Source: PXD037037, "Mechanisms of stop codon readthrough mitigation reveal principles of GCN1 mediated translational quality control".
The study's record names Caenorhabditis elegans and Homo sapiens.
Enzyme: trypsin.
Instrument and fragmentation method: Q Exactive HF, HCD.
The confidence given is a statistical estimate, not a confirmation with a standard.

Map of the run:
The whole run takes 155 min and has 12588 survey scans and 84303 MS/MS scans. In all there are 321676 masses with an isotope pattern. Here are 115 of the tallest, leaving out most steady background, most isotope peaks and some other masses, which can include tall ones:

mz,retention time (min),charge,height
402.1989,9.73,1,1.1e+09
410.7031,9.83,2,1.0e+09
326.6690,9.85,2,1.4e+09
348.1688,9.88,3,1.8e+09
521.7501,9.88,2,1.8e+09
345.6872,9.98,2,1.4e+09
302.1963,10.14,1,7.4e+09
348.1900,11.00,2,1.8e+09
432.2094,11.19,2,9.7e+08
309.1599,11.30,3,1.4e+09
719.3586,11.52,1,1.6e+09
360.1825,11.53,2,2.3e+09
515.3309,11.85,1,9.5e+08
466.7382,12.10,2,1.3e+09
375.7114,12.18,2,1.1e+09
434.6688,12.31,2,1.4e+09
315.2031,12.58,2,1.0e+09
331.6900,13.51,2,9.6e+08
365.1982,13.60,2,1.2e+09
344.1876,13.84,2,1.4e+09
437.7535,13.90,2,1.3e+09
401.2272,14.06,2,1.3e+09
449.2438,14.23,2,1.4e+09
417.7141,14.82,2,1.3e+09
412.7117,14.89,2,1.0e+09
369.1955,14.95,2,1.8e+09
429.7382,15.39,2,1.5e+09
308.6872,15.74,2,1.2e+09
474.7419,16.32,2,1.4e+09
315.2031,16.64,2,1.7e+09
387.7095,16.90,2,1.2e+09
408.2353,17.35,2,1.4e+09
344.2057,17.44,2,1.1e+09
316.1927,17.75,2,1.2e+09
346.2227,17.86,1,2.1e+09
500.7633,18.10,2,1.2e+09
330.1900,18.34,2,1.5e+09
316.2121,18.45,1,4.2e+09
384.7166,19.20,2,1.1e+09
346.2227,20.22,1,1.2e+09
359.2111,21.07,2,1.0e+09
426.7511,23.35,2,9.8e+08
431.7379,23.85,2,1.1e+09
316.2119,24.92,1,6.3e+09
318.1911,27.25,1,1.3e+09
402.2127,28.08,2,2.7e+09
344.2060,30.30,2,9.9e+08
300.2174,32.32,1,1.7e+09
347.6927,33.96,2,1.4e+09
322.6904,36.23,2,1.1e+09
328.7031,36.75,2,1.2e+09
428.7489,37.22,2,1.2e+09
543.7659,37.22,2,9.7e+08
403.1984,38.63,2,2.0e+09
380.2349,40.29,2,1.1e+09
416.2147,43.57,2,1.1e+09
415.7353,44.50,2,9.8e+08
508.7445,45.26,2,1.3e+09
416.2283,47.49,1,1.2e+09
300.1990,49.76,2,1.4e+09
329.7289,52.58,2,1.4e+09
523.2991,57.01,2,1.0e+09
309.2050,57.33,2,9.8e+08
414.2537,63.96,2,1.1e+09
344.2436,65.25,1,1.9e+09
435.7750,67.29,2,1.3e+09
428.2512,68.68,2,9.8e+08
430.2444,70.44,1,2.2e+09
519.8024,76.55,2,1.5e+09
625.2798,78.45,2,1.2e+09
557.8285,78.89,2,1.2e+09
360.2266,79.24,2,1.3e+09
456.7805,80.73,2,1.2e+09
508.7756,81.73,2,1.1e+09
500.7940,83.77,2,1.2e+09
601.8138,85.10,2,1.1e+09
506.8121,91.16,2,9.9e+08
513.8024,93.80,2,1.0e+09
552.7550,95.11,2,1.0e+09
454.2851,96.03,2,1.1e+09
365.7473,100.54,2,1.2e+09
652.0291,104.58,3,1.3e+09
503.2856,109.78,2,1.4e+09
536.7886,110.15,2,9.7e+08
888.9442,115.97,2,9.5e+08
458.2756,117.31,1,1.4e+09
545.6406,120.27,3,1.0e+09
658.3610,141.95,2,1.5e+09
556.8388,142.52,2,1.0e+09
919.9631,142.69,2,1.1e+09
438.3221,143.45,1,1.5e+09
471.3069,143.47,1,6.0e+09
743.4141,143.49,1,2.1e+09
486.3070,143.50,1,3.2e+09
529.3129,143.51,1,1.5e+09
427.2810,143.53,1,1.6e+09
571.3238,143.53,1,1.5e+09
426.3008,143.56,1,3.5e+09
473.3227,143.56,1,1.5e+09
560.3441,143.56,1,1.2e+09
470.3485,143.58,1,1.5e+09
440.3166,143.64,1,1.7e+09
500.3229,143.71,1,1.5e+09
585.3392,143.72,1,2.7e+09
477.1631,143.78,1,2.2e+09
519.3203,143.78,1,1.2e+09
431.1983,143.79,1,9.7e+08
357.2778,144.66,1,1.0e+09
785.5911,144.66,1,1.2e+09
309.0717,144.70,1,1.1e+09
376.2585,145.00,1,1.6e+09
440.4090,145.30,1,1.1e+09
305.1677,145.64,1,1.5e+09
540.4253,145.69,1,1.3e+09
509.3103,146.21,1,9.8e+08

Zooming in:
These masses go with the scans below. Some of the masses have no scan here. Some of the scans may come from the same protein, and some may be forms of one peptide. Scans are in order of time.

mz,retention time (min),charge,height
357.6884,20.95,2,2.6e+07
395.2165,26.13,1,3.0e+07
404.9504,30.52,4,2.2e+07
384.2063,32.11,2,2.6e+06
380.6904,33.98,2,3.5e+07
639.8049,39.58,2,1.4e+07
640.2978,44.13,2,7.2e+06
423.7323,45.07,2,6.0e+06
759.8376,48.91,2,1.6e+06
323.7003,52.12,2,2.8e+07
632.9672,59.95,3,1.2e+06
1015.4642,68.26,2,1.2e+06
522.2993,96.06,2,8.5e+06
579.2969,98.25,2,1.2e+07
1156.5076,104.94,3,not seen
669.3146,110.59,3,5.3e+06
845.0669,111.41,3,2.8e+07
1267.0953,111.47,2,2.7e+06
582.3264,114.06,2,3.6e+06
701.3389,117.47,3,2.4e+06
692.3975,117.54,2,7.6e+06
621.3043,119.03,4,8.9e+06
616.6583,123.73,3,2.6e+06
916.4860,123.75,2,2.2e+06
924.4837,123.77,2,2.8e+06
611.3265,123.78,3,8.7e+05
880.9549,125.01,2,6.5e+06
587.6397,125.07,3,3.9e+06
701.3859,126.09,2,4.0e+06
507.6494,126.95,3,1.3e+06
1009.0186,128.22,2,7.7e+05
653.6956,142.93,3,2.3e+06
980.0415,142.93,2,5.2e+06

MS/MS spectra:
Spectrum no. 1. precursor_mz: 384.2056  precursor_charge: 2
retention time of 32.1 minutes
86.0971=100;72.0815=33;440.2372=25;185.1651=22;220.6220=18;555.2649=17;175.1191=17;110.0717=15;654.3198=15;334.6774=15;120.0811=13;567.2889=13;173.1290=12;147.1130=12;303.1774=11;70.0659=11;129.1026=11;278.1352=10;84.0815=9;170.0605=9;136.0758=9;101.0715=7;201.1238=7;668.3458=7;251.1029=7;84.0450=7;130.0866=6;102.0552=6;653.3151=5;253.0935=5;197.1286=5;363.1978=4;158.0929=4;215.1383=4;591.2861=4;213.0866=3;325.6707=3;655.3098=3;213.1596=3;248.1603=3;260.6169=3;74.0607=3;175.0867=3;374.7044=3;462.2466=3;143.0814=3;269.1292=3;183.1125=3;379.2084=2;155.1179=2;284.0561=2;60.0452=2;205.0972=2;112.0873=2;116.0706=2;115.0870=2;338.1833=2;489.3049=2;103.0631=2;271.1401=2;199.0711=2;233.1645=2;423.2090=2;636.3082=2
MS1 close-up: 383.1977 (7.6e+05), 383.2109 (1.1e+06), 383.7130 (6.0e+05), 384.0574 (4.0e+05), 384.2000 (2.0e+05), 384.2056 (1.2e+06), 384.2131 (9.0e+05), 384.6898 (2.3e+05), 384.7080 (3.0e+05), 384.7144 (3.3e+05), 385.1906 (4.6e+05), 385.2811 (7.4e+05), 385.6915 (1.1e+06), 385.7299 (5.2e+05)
Annotated peaks:
immonium S	60.05
immonium T	74.06
immonium L/I	86.10
immonium R-17	112.09
immonium F	120.08
y1-17	158.09
a2	173.13
y1	175.12
b2-18	183.11
b2	201.12
y3	363.20
y5	567.29
y6-18	636.31
y6	654.32
Candidates:
1. LSGFTSR: probable, 95%

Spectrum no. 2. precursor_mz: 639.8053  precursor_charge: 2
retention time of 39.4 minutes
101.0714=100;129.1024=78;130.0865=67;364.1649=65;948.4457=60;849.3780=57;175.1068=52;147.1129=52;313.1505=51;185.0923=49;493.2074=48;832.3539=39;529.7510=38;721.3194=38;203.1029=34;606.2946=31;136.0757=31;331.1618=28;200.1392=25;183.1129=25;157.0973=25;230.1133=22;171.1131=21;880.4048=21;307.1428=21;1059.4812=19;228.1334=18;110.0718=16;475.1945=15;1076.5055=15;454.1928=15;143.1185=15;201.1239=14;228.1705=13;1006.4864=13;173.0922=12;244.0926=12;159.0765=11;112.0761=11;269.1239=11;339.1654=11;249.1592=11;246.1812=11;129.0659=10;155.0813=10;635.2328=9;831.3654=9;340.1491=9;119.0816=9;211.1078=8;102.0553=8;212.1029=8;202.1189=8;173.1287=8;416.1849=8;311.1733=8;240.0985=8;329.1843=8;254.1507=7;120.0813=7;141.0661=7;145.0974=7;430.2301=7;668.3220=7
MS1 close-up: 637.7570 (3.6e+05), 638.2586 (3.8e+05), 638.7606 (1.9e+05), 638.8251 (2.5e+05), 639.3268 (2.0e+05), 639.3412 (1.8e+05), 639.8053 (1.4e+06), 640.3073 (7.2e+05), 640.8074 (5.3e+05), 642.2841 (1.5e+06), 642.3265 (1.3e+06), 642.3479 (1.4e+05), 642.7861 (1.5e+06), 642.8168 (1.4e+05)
Annotated peaks:
immonium Q	101.07
immonium E	102.06
y1-18	129.10
y1-17	130.09
y1	147.11
a2	175.11
b2-18	185.09
internal QV-28	200.14
internal TQ-28	202.12
b2	203.10
internal TQ-18	212.10
internal QV	228.13
internal TQ	230.11
internal QD	244.09
y2	307.14
internal TQV-18	311.17
b3-18	313.15
internal TQV	329.18
b3	331.16
y3	364.16
y7-18^2	416.18
b4	430.23
y4-18	475.19
y4	493.21
y9-18^2	529.75
y5	606.29
y6	721.32
y7-18	831.37
y7-17	832.35
y7	849.38
y8	948.45
y9-17	1059.48
y9	1076.51
Candidates:
1. TTQVQDIEGC(cam)K: secure, 99%

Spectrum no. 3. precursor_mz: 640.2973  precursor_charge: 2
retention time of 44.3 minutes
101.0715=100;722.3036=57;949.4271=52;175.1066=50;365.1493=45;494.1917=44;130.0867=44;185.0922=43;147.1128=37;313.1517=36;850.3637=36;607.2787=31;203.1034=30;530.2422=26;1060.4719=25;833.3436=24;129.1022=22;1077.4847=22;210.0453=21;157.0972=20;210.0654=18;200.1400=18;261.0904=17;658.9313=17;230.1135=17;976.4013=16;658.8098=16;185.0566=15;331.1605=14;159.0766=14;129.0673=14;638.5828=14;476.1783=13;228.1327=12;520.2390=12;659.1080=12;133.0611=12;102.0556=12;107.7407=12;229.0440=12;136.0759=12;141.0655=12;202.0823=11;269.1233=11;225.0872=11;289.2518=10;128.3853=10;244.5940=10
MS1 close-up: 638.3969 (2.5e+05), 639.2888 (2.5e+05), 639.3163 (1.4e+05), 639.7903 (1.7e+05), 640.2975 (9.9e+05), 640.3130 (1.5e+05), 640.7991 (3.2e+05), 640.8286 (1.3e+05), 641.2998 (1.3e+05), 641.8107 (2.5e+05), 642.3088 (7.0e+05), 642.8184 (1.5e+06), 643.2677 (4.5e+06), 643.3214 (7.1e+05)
Annotated peaks: none
Candidates: no peptide assigned

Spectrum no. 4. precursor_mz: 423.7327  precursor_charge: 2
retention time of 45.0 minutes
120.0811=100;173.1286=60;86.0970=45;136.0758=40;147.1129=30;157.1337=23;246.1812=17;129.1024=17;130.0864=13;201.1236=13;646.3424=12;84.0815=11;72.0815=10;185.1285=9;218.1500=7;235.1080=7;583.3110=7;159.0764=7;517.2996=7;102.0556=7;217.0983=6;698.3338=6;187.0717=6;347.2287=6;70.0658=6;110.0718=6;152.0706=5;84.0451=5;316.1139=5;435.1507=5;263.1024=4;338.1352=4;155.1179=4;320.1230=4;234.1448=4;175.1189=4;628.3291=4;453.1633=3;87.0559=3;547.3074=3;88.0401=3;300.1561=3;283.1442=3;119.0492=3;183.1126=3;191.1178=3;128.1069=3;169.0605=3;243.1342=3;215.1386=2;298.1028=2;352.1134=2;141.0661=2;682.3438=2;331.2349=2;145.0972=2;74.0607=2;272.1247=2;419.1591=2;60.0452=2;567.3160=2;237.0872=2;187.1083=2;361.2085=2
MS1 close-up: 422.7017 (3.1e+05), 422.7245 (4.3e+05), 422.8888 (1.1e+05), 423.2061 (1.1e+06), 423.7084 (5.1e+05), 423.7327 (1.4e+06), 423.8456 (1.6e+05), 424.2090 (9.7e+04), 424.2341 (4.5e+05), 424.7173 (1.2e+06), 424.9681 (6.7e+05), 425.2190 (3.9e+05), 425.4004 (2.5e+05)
Annotated peaks:
a1	60.05
immonium E-18	84.05
immonium K-17	84.08
immonium L/I	86.10
immonium D	88.04
immonium E	102.06
y1-18	129.10
y1-17	130.09
y1	147.11
a2	173.13
b2-18	183.11
b2	201.12
internal EDA-18	298.10
internal EDA	316.11
y3	331.23
y5	517.30
y6-18	628.33
y6	646.34
b7-18	682.34
Candidates:
1. SIEDAALK: outside chance, 20%
2. LAEGISEK: outside chance, 20%
3. IAEGLSEK: outside chance, 20%

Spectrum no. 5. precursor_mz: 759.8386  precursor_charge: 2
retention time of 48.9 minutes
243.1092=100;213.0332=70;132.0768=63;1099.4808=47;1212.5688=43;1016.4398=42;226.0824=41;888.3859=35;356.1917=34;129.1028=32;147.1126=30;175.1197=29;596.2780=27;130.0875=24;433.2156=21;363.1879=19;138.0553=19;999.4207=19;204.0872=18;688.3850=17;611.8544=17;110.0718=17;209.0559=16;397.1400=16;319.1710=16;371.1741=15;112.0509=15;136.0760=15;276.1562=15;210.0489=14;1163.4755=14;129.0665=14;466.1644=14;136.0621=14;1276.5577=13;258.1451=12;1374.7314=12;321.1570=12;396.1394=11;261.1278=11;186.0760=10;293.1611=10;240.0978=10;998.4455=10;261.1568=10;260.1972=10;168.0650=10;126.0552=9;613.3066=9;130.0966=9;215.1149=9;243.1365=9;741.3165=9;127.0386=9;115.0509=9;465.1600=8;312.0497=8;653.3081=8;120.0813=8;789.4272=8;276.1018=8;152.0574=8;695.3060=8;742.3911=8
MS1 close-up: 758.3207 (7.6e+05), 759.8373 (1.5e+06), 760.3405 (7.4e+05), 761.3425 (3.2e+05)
Annotated peaks:
immonium Y	136.08
y1	175.12
a2	215.11
b2-17	226.08
b2	243.11
y3	319.17
b3	356.19
y6-18^2	371.17
y4	433.22
y5	596.28
y7	888.39
y8-18	998.45
y8-17	999.42
y8	1016.44
y9-64	1099.48
y9	1163.48
y10-64	1212.57
y10	1276.56
Candidates:
1. NQLM(ox)QEYYNSGR: secure, 99%

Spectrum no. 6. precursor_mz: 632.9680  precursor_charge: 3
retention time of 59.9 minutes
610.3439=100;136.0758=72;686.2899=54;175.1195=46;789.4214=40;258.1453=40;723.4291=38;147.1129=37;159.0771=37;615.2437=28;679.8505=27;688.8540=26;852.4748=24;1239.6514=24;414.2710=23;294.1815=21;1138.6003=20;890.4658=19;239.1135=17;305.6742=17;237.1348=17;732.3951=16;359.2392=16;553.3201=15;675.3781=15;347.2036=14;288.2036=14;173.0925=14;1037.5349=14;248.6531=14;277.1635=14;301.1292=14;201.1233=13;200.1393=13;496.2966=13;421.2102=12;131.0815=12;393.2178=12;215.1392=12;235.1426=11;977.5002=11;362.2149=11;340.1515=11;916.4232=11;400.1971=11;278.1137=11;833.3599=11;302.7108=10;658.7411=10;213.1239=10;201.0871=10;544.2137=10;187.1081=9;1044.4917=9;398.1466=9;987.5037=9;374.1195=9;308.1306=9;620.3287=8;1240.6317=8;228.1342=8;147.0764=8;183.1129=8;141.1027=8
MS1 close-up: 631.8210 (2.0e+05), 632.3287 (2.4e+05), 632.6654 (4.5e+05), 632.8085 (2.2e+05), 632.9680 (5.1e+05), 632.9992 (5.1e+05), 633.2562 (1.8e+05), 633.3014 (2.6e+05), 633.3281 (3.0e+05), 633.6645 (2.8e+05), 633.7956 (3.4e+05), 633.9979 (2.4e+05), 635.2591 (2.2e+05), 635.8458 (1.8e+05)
Annotated peaks:
immonium Y	136.08
y1	175.12
b2	301.13
b5^2	308.13
y3	347.20
b3-18	398.15
b4	544.21
b5	615.24
y6	675.38
b6	686.29
y7	732.40
y8	789.42
b7	833.36
y9	890.47
y10	977.50
Candidates:
1. HYDQAAFSSTGGNTIATR: secure, 99%

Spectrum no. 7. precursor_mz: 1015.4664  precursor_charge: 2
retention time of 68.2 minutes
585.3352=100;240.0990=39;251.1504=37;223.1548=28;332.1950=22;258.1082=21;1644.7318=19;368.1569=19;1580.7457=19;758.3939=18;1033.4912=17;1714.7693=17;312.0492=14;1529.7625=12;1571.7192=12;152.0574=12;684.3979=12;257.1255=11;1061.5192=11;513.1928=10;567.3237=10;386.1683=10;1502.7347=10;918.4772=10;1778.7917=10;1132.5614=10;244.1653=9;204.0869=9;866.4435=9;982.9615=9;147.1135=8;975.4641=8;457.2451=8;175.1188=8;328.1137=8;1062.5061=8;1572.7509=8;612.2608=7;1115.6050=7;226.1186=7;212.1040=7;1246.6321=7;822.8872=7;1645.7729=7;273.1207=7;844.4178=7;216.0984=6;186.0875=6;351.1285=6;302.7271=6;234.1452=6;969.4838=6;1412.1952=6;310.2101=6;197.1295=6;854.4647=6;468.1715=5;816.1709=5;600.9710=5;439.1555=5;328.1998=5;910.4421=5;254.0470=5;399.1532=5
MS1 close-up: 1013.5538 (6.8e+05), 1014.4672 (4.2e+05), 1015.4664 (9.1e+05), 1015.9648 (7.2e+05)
Annotated peaks:
y1	147.11
b2-18	240.10
b2	258.11
internal PDD	328.11
y3	332.20
b3-18	368.16
b3	386.17
internal PDDA	399.15
internal PDDAN	513.19
y6	585.34
internal PDDANV	612.26
y7	684.40
y16^2	822.89
y9	918.48
y10	1033.49
y11	1132.56
y12	1246.63
y16	1644.73
Candidates:
1. EQQPDDANVDSM(ox)VPGVGQK: secure, 99%

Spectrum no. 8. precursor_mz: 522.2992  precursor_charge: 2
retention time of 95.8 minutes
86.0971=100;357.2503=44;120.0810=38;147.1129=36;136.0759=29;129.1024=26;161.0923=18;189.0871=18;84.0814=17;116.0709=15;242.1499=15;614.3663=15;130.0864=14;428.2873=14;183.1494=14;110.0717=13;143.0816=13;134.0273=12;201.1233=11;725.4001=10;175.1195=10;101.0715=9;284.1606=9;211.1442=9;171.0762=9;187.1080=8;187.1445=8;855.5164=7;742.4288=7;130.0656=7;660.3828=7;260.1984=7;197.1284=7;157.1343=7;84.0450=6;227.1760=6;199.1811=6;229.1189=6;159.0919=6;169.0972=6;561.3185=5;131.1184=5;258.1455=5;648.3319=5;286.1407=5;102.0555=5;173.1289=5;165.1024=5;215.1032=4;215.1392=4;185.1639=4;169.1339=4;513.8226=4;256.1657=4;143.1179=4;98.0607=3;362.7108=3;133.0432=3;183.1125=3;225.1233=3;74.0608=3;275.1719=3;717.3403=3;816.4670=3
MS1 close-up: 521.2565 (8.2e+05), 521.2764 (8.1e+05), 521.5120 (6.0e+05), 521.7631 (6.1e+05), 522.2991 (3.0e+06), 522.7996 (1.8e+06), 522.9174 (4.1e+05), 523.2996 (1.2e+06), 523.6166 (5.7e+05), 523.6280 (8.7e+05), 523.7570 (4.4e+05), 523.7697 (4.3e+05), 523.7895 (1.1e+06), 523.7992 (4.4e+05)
Annotated peaks:
immonium T	74.06
immonium Q-17	84.05
immonium K-17	84.08
immonium L/I	86.10
immonium Q	101.07
y1-18	129.10
y1-17	130.09
y1	147.11
immonium W	159.09
a2	161.09
internal AP	169.10
b2-18	171.08
internal PI-28	183.15
internal TL-28	187.14
b2	189.09
internal TL-18	197.13
internal PI	211.14
internal TL	215.14
internal LQ	242.15
y2	260.20
b3-18	284.16
y3	357.25
y4	428.29
y5	614.37
y6-17	725.40
y6	742.43
y7	855.52
Candidates:
1. STLQWAPIK: secure, 99%

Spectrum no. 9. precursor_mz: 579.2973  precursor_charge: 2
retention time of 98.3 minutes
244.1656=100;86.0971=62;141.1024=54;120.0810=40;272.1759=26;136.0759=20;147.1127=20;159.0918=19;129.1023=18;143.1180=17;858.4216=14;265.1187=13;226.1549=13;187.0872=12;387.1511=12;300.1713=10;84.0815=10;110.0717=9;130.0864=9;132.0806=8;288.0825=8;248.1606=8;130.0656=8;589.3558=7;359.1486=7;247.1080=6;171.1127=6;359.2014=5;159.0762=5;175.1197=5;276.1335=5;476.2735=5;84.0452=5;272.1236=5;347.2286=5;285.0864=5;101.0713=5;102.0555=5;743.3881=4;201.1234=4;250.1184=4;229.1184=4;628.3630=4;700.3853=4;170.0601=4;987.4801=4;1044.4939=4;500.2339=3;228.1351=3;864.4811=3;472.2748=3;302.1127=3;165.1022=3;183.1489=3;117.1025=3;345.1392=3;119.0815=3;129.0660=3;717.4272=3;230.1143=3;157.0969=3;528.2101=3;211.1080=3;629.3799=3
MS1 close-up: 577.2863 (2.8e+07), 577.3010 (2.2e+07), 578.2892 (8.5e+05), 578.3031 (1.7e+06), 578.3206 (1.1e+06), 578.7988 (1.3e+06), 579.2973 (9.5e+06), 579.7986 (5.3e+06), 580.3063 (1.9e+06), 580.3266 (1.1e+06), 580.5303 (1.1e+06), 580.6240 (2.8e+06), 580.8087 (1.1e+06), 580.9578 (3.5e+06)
Annotated peaks:
immonium K-17	84.08
immonium L/I	86.10
y1-18	129.10
y1-17	130.09
y1	147.11
internal GV	157.10
immonium W	159.09
internal ID-28	201.12
y2-18	226.15
internal ID	229.12
y2	244.17
internal DGV	272.12
a2	272.18
internal DDG	288.08
b2	300.17
internal WD	302.11
internal DDGV	387.15
y4	472.27
y6	628.36
y7	743.39
y8	858.42
y9	1044.49
Candidates:
1. LWDDGVIDPK: secure, 99%

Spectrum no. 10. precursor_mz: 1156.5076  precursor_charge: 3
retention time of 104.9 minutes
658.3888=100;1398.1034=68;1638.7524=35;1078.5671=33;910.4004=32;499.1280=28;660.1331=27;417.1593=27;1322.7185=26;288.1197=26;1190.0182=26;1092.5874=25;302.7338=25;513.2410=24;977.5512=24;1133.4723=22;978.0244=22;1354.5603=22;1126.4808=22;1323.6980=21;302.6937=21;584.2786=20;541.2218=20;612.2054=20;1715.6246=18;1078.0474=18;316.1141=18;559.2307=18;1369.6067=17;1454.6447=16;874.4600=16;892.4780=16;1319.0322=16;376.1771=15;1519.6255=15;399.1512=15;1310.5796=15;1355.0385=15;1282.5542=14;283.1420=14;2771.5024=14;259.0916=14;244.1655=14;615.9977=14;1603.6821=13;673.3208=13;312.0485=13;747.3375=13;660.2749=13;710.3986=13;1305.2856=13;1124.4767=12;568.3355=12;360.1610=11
Annotated peaks:
b4-18	283.14
internal TGE	288.12
internal GEE	316.11
y3	376.18
internal TGEE	417.16
y4	513.24
b6-18	541.22
b6	559.23
y5	584.28
y6	747.34
y7	910.40
y21-18^2	1124.48
y9	1126.48
y21^2	1133.47
y22^2	1190.02
y11	1282.55
y25^2	1354.56
y12	1369.61
y26^2	1398.10
y27^2	1454.64
y30-17^2	1603.68
Candidates:
1. AATGEEISAEELGGADLHC(cam)GESGVTDYYAHNDK at M+1: probable, 90%

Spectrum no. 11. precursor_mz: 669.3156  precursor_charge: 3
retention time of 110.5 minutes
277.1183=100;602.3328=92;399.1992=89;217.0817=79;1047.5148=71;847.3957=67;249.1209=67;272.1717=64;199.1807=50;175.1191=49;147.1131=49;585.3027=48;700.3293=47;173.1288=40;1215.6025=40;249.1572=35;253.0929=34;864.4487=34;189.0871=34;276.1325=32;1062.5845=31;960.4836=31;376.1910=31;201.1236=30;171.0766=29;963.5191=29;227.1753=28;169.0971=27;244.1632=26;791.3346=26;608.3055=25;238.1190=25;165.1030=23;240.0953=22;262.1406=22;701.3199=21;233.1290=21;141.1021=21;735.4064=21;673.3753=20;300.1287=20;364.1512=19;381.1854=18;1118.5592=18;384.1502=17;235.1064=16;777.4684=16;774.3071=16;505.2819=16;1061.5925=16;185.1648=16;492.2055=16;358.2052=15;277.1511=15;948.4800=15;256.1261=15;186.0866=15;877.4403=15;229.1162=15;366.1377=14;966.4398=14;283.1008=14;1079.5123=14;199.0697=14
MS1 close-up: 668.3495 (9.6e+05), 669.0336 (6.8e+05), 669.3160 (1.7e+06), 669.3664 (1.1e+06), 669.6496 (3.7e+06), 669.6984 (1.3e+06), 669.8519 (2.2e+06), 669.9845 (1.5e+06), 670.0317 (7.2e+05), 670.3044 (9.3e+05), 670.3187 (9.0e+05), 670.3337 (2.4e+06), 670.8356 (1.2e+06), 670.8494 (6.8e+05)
Annotated peaks:
y1	147.11
a2	189.09
b2-18	199.07
b2	217.08
y2	262.14
internal QGN	300.13
b3	364.15
y3-18	381.19
y3	399.20
b4	492.21
y5	585.30
y11^2	608.31
y6	700.33
b7-17	774.31
b7	791.33
y7	847.40
y8	960.48
y9	1047.51
y10	1118.56
y11	1215.60
Candidates:
1. TDFQQGNPASLFDSVHDK: secure, 99%

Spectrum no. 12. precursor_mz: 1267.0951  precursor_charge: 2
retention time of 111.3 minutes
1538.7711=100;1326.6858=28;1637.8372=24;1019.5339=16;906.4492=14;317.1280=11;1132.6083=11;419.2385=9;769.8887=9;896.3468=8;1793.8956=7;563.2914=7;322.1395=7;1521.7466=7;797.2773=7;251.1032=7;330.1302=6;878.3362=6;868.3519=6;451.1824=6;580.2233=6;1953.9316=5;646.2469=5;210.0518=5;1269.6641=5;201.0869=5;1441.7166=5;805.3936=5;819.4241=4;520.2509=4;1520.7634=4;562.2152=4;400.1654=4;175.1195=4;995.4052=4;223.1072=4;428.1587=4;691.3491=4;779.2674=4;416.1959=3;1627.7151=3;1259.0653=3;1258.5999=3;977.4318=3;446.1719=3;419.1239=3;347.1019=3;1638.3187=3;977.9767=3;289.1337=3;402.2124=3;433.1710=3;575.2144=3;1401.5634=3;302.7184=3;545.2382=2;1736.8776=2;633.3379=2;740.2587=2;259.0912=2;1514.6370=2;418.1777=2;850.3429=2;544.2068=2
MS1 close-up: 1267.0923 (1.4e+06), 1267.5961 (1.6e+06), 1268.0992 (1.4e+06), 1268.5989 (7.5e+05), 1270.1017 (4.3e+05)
Annotated peaks:
y1	175.12
internal AE	201.09
a2	223.11
b2	251.10
internal EE	259.09
internal C(cam)GV	317.13
b3	322.14
internal AEE	330.13
internal EC(cam)G	347.10
y3-17	402.21
internal C(cam)GVV	416.20
internal EEC(cam)	419.12
y3	419.24
b4-18	433.17
internal EC(cam)GV	446.17
b4	451.18
internal PDGHI	520.25
b5-18	562.22
y5	563.29
b5	580.22
internal PDGHII	633.34
y6	691.35
b6	740.26
y14^2	769.89
b7-18	779.27
b7	797.28
y7	805.39
y15^2	819.42
a8	868.35
b8-18	878.34
b8	896.35
y8	906.45
b18-17^2	977.43
b9	995.41
y9	1019.53
y10	1132.61
y11	1269.66
y12	1326.69
b13	1401.56
y13	1441.72
b14	1514.64
y14-18	1520.76
y14-17	1521.75
y14	1538.77
b15	1627.72
y15	1637.84
y16	1736.88
y17	1793.90
y18	1953.93
Candidates:
1. SYAEEC(cam)GVVPDGHIITNQGSPFR: secure, 99%

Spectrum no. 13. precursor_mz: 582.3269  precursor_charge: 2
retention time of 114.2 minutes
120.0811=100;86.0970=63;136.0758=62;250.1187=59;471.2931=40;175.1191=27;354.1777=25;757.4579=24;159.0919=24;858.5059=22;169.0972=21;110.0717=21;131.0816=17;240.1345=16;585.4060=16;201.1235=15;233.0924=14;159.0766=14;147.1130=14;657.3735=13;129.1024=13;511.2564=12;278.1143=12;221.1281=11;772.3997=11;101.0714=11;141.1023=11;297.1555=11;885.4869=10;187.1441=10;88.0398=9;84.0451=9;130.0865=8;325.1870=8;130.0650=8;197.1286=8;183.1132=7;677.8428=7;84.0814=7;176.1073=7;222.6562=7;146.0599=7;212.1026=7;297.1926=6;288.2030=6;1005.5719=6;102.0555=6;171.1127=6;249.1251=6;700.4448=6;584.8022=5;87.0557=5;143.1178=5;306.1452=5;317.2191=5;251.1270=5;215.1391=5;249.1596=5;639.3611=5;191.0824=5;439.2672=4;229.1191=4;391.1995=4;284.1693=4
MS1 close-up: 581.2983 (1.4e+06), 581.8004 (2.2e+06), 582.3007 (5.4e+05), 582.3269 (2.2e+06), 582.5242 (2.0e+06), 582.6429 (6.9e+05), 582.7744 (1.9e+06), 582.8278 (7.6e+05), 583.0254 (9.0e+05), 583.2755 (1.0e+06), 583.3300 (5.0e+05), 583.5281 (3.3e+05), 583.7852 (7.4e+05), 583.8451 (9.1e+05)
Annotated peaks:
immonium L/I	86.10
immonium D	88.04
immonium F	120.08
a2	131.08
b2	159.08
y1	175.12
y2	288.20
b3	306.15
y5	585.41
y7	757.46
y8	858.51
y9	1005.57
Candidates:
1. SAFTGDALLIR: secure, 99%

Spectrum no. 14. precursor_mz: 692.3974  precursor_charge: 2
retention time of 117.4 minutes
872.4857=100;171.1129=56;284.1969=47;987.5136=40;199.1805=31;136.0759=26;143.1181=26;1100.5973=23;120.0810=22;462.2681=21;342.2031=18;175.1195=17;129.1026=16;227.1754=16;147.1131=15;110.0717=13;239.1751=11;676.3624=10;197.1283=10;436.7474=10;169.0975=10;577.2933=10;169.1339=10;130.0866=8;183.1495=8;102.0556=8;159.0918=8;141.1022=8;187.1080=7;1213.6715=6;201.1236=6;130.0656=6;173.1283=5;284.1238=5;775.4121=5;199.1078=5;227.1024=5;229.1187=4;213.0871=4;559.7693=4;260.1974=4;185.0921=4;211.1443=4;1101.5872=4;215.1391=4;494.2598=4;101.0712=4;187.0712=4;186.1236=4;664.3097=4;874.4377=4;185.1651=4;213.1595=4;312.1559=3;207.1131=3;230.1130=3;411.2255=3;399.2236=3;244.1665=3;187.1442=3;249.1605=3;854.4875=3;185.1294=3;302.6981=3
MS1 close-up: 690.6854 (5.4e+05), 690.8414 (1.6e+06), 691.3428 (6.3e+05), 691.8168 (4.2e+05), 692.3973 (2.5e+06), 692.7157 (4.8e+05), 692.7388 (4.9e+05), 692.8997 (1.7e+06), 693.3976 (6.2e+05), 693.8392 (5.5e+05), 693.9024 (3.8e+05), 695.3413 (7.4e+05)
Annotated peaks:
a2	143.12
internal VS-18	169.10
internal PV-28	169.13
b2	171.11
internal TV-28	173.13
y1	175.12
internal DP-28	185.09
internal VI-28	185.17
internal VS	187.11
internal PV	197.13
internal II-28	199.18
internal TV	201.12
internal DP	213.09
internal VI	213.16
internal II	227.18
internal ID	229.12
b3	284.20
internal DPV	312.16
internal IID	342.20
internal DPVV	411.23
y8^2	436.75
y4	462.27
y9^2	494.26
y5	577.29
y6	676.36
y8	872.49
y9	987.51
y10	1100.60
y11	1213.67
Candidates:
1. AVIIDPVVDTVSR: secure, 99%

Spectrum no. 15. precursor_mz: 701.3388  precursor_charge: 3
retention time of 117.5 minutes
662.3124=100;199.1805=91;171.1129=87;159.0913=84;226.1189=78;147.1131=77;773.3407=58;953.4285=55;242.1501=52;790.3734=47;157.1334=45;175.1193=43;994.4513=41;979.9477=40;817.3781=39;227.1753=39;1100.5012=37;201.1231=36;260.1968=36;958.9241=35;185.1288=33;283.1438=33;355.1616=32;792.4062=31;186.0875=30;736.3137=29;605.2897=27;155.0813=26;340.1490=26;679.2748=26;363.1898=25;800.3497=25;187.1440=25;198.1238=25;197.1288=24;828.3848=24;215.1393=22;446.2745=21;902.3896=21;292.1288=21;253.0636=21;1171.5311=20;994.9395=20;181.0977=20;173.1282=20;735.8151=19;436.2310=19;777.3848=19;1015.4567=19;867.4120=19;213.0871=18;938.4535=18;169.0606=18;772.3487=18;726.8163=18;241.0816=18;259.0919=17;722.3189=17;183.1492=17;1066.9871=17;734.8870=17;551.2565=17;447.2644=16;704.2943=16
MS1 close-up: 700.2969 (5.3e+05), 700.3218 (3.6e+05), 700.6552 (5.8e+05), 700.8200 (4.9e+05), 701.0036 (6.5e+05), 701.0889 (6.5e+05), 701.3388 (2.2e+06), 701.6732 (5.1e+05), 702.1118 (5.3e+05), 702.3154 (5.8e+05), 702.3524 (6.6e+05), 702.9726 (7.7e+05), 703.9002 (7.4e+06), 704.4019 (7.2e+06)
Annotated peaks:
y1	147.11
a2	199.18
b2	227.18
y3	363.19
y5	605.29
y6	662.31
y7-17	773.34
y7	790.37
b7-17	800.35
b7	817.38
y8	953.43
y17^2	994.45
y9	1100.50
y10	1171.53
Candidates:
1. LIMNSEEIAFYQGNQSEK at M+1: secure, 99%

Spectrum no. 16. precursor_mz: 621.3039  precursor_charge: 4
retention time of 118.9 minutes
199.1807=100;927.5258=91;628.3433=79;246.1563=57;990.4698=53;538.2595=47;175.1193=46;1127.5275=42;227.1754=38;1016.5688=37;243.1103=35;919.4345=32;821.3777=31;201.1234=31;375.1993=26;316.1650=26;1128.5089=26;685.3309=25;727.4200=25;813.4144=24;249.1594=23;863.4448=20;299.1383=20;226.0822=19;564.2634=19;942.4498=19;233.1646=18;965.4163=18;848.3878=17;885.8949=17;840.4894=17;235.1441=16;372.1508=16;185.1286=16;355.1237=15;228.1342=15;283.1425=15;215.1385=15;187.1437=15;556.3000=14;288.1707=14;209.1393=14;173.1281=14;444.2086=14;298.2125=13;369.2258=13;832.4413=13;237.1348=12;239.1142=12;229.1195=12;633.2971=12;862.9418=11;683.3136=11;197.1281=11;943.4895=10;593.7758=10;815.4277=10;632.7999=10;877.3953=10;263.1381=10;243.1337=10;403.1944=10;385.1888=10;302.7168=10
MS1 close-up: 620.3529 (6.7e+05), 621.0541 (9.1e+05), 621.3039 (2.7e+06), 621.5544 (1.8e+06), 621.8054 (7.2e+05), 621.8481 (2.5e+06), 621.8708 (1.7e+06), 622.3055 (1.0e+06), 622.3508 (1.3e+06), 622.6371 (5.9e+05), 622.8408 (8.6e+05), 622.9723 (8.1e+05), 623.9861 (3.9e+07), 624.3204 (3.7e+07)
Annotated peaks: none
Candidates: unknown

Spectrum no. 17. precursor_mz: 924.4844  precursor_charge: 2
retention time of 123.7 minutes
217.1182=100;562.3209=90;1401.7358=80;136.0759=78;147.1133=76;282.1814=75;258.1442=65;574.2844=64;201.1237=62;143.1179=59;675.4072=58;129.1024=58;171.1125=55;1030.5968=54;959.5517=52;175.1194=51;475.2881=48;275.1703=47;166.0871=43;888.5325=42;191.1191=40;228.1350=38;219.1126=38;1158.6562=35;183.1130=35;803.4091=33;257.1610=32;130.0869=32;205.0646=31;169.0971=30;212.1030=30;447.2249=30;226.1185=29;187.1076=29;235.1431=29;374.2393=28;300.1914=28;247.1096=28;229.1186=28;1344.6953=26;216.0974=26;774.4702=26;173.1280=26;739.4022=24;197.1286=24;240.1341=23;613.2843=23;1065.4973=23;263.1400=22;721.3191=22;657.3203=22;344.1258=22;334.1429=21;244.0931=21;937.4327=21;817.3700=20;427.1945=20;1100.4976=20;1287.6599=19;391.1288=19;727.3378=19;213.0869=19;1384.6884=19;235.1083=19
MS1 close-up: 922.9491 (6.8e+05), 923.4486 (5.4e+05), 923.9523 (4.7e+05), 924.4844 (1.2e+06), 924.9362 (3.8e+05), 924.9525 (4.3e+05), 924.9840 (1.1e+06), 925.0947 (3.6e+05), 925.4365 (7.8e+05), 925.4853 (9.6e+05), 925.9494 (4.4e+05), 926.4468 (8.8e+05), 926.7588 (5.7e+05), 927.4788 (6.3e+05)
Annotated peaks:
y1-18	129.10
y1-17	130.09
y1	147.11
internal SV-18	169.10
a2	173.13
b2-18	183.11
internal SV	187.11
b2	201.12
internal M(ox)G	205.06
internal VQ	228.14
internal GGE	244.09
internal VM(ox)	247.11
y2-18	257.16
y2-17	258.14
y2	275.17
b3-18	282.18
b3	300.19
internal SVM(ox)	334.14
y3	374.24
internal M(ox)GGE	391.13
b4	447.22
y4	475.29
y5	562.32
y6	675.41
y7	774.47
y8	888.53
y9	959.55
y10	1030.60
y11	1158.66
y13	1344.70
y14-17	1384.69
y14	1401.74
Candidates:
1. ISVM(ox)GGEQAANVLSTVQK: secure, 99%

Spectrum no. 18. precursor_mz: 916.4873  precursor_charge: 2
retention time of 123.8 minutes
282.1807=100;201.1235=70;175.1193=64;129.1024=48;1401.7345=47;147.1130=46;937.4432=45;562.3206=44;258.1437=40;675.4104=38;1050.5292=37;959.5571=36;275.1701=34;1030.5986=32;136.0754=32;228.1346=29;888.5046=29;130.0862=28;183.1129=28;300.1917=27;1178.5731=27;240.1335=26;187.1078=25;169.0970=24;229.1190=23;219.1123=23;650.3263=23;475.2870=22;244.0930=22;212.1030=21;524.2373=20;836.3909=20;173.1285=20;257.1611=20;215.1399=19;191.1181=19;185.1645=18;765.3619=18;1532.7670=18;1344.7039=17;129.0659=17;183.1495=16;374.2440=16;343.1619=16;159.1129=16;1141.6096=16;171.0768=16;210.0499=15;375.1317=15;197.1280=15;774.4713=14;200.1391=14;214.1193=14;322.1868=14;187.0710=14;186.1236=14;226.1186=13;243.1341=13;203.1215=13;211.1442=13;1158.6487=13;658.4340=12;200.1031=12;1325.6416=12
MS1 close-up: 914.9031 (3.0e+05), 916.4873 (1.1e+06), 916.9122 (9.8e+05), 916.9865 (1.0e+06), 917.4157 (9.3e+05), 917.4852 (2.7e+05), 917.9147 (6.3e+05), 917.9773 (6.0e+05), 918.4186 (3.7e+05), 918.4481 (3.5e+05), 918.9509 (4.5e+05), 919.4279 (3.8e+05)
Against scan 17, this peptide measures about 15.99 Da lighter. Recurring here: scan 17's y5, y6, y7, y9, y10, y11, y13 and y14.
Annotated peaks:
y1-18	129.10
y1-17	130.09
y1	147.11
internal SV-28	159.11
internal SV-18	169.10
a2	173.13
b2-18	183.11
internal NV-28	186.12
internal GE	187.07
internal SV	187.11
internal QA	200.10
internal VQ-28	200.14
b2	201.12
internal NV	214.12
internal VQ	228.13
internal GGE	244.09
y2-18	257.16
y2-17	258.14
y2	275.17
b3-18	282.18
b3	300.19
y3	374.24
internal MGGE	375.13
y4	475.29
y5	562.32
y6	675.41
y7	774.47
y8	888.50
y9	959.56
y10	1030.60
y11-17	1141.61
y11	1158.65
y13	1344.70
y14	1401.73
y15	1532.77
Candidates:
1. ISVMGGEQAANVLSTVQK: secure, 99%

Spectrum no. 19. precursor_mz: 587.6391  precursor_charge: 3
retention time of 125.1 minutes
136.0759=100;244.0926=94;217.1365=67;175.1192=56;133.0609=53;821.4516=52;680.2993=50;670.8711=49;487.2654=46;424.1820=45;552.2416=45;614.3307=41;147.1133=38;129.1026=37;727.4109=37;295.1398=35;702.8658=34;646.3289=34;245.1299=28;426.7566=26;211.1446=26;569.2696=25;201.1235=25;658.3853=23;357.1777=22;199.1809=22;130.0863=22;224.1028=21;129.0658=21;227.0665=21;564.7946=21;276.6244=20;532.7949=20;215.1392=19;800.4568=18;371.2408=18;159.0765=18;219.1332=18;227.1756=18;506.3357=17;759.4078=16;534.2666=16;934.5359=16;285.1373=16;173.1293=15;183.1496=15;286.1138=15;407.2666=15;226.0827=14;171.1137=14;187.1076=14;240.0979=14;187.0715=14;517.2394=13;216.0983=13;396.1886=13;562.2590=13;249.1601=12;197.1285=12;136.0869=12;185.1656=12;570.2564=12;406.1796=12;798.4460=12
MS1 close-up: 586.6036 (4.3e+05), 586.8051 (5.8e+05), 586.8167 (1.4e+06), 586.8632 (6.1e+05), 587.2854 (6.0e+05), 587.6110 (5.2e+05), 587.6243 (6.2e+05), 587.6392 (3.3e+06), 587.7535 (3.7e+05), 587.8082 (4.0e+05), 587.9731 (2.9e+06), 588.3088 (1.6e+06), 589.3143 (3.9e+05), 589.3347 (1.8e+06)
Annotated peaks:
immonium Y	136.08
y1	175.12
a2	216.10
b2-18	226.08
b2-17	227.07
b2	244.09
b3	357.18
y3-64	371.24
y9-64^2	532.79
y9^2	564.79
y10-64^2	614.33
y10^2	646.33
y11-64^2	670.87
y11^2	702.87
y12-64^2	727.41
y12^2	759.41
Candidates:
1. DQIIYPDRPLDM(ox)IR: probable, 90%

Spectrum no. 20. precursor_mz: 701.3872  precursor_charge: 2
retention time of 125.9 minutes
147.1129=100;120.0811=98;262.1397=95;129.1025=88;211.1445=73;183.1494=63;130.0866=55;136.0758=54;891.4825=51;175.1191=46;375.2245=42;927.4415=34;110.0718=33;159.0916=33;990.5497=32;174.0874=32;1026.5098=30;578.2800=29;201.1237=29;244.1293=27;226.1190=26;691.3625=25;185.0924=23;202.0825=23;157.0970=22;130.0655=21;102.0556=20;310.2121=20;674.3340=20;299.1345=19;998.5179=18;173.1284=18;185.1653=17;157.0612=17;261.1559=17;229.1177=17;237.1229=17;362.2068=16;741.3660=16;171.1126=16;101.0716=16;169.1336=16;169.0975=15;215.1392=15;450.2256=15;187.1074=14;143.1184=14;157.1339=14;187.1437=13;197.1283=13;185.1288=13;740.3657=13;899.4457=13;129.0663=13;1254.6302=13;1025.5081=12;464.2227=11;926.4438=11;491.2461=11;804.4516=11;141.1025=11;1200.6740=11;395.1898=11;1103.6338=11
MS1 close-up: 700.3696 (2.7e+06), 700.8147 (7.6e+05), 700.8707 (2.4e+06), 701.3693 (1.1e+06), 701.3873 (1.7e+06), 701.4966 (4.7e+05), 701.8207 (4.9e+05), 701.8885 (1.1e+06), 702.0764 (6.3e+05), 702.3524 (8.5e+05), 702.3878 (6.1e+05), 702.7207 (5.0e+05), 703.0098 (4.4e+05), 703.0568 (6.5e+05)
Annotated peaks:
immonium E	102.06
y1-18	129.10
y1-17	130.09
y1	147.11
a2	174.09
b2	202.08
y2-17	244.13
y2	261.16
b3	299.13
internal PLV	310.21
y3	362.21
b4-17	395.19
y4	491.25
y5	578.28
y6-17	674.33
y6	691.36
y7	804.45
y8	891.48
y9	990.55
y10	1103.63
y11	1200.67
Candidates:
1. NSPLVSILSETNK: secure, 99%

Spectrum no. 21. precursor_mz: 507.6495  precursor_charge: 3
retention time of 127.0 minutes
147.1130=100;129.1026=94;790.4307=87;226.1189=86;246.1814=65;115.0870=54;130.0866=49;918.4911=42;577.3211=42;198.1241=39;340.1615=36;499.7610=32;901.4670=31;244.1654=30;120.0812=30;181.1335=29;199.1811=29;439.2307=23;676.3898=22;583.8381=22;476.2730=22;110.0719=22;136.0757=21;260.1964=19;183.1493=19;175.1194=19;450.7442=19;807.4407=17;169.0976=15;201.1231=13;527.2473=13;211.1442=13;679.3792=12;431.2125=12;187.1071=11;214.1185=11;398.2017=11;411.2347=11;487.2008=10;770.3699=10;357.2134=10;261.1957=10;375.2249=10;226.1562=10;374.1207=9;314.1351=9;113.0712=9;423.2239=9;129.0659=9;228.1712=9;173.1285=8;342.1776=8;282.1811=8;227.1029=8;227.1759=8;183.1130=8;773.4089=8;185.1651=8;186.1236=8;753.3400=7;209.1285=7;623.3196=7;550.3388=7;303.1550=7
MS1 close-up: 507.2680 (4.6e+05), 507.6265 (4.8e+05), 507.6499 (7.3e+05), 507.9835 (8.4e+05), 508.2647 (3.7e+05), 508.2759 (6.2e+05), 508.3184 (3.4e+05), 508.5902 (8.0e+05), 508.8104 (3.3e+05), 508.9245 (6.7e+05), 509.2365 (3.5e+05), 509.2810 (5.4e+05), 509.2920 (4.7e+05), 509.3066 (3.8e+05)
Annotated peaks:
y1-18	129.10
y1-17	130.09
y1	147.11
a2	199.18
b2	227.18
y2	260.20
y10^2	583.84
Candidates:
1. LLKPPIDEEIILK: probable, 90%

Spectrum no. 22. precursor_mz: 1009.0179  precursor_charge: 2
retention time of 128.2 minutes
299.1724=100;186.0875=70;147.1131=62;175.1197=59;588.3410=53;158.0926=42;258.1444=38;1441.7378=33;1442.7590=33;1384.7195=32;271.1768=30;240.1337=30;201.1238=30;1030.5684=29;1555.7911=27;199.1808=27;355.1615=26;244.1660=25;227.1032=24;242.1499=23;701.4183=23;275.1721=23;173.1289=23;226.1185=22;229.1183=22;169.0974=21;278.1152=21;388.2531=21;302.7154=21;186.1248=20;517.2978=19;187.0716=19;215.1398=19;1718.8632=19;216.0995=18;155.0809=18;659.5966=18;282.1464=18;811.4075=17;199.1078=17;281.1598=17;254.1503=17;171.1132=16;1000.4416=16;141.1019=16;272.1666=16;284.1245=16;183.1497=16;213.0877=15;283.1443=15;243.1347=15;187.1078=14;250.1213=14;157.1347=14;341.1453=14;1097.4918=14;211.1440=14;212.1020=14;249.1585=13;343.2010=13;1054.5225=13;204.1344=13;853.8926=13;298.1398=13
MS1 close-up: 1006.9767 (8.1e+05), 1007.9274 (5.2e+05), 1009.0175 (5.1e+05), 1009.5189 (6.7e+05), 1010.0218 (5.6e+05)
Annotated peaks:
y1	147.11
internal GP	155.08
a2	158.09
b2	186.09
internal PE-28	199.11
internal EL-28	215.14
internal QS	216.10
internal PE	227.10
internal IQ	242.15
internal EL	243.13
y2-17	258.14
a3	271.18
y2	275.17
internal YN	278.12
b3-18	281.16
b3-17	282.15
internal GPE	284.12
b3	299.17
internal PEQ	355.16
y3	388.25
y4	517.30
y5	588.34
y6	701.42
y9	1030.57
y12	1384.72
y13	1441.74
y14	1555.79
y15	1718.86
Candidates:
1. NALYNGPEQSELIAEIQK: secure, 99%

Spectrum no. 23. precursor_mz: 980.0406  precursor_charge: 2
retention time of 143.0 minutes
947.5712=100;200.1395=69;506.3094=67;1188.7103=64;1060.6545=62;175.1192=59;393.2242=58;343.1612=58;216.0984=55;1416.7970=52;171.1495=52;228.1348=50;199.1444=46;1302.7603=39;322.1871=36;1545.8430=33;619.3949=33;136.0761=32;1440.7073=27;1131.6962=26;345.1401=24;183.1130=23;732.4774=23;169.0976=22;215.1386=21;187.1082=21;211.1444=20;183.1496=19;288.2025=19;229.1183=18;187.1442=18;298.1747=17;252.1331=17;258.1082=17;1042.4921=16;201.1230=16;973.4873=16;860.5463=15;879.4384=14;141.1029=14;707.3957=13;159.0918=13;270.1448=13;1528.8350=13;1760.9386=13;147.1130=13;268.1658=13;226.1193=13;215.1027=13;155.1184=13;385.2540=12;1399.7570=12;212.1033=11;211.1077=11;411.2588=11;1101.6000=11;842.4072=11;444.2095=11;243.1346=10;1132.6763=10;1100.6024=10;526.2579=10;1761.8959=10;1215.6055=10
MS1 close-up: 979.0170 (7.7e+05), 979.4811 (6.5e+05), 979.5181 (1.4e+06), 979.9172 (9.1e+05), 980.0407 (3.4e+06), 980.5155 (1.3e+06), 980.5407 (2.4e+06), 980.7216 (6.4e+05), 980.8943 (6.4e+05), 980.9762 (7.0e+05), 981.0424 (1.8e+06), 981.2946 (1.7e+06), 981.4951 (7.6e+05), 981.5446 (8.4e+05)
Annotated peaks:
internal VS-18	169.10
a2	171.15
y1	175.12
internal IS-18	183.11
internal VS	187.11
b2	199.14
internal IS	201.12
internal SQ	216.10
internal QE	258.11
b3-18	268.17
y2	322.19
internal SQE	345.14
y3	393.22
internal VSQE	444.21
y4	506.31
b5-17	526.26
y5	619.39
y6	732.48
y7	860.55
y8	947.57
y9	1060.65
y10	1131.70
y11	1188.71
y12	1302.76
y13	1416.80
y14	1545.84
y16	1760.94
Candidates:
1. VVSQENNGAISQLILAFR: secure, 99%

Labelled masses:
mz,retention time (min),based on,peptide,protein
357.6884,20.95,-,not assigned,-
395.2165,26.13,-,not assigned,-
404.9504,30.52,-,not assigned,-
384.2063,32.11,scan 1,LSGFTSR,pmp-2
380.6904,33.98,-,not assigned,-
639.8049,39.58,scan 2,TTQVQDIEGC(cam)K,ucr-2.3
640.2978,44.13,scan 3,not assigned,-
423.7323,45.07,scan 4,SIEDAALK (only a guess),-
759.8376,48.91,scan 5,NQLM(ox)QEYYNSGR,pmp-2
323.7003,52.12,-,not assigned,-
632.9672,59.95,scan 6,HYDQAAFSSTGGNTIATR,hch-1
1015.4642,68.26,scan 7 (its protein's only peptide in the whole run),EQQPDDANVDSM(ox)VPGVGQK,MTTase N-terminal domain-containing protein (Q9BKW0) (rests on one peptide)
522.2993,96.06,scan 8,STLQWAPIK,mccc-2
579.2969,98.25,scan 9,LWDDGVIDPK,mccc-2
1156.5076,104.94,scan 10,AATGEEISAEELGGADLHC(cam)GESGVTDYYAHNDK at M+1,mccc-2
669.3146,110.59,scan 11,TDFQQGNPASLFDSVHDK,ethe-1
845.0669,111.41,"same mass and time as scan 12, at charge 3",SYAEEC(cam)GVVPDGHIITNQGSPFR,ucr-2.3
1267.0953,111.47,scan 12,SYAEEC(cam)GVVPDGHIITNQGSPFR,ucr-2.3
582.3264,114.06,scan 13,SAFTGDALLIR,ethe-1
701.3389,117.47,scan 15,LIMNSEEIAFYQGNQSEK at M+1,pmp-2
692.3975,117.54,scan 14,AVIIDPVVDTVSR,ethe-1
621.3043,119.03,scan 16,not assigned,-
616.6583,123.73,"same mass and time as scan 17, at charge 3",ISVM(ox)GGEQAANVLSTVQK,mccc-2
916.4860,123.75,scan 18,ISVMGGEQAANVLSTVQK,mccc-2
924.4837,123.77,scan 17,ISVM(ox)GGEQAANVLSTVQK,mccc-2
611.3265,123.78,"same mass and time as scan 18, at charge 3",ISVMGGEQAANVLSTVQK,mccc-2
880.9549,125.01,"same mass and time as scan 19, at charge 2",DQIIYPDRPLDM(ox)IR,pmp-2
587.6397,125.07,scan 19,DQIIYPDRPLDM(ox)IR,pmp-2
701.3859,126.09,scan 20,NSPLVSILSETNK,adsl-1
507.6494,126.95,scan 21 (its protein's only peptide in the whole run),LLKPPIDEEIILK,fut-2 (rests on one peptide)
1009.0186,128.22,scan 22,NALYNGPEQSELIAEIQK,ucr-2.3
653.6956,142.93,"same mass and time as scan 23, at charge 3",VVSQENNGAISQLILAFR,ucr-2.3
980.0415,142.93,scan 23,VVSQENNGAISQLILAFR,ucr-2.3

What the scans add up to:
- Scans 1, 5, 15 and 19: 4 peptides of Peroxisomal Membrane Protein related (pmp-2, Q18598). These scans cover residues 275-292, 354-365, 387-393 and 523-536 of its 661 residues.
- Scans 2, 12, 22 and 23: 4 peptides of Peptidase M16 N-terminal domain-containing protein (ucr-2.3, Q9TZ33). These scans cover residues 32-49, 214-236, 342-352 and 376-393 of its 427 residues.
- Scans 8, 9, 10, 17 and 18: 4 peptides of Probable methylcrotonoyl-CoA carboxylase beta chain, mitochondrial (mccc-2, P34385). These scans cover residues 69-77, 294-326, 515-532 and 571-580 of its 608 residues.
- Scans 11, 13 and 14: 3 peptides of Metallo-beta-lactamase domain-containing protein (ethe-1, O17636). These scans cover residues 34-46, 135-145 and 150-167 of its 237 residues.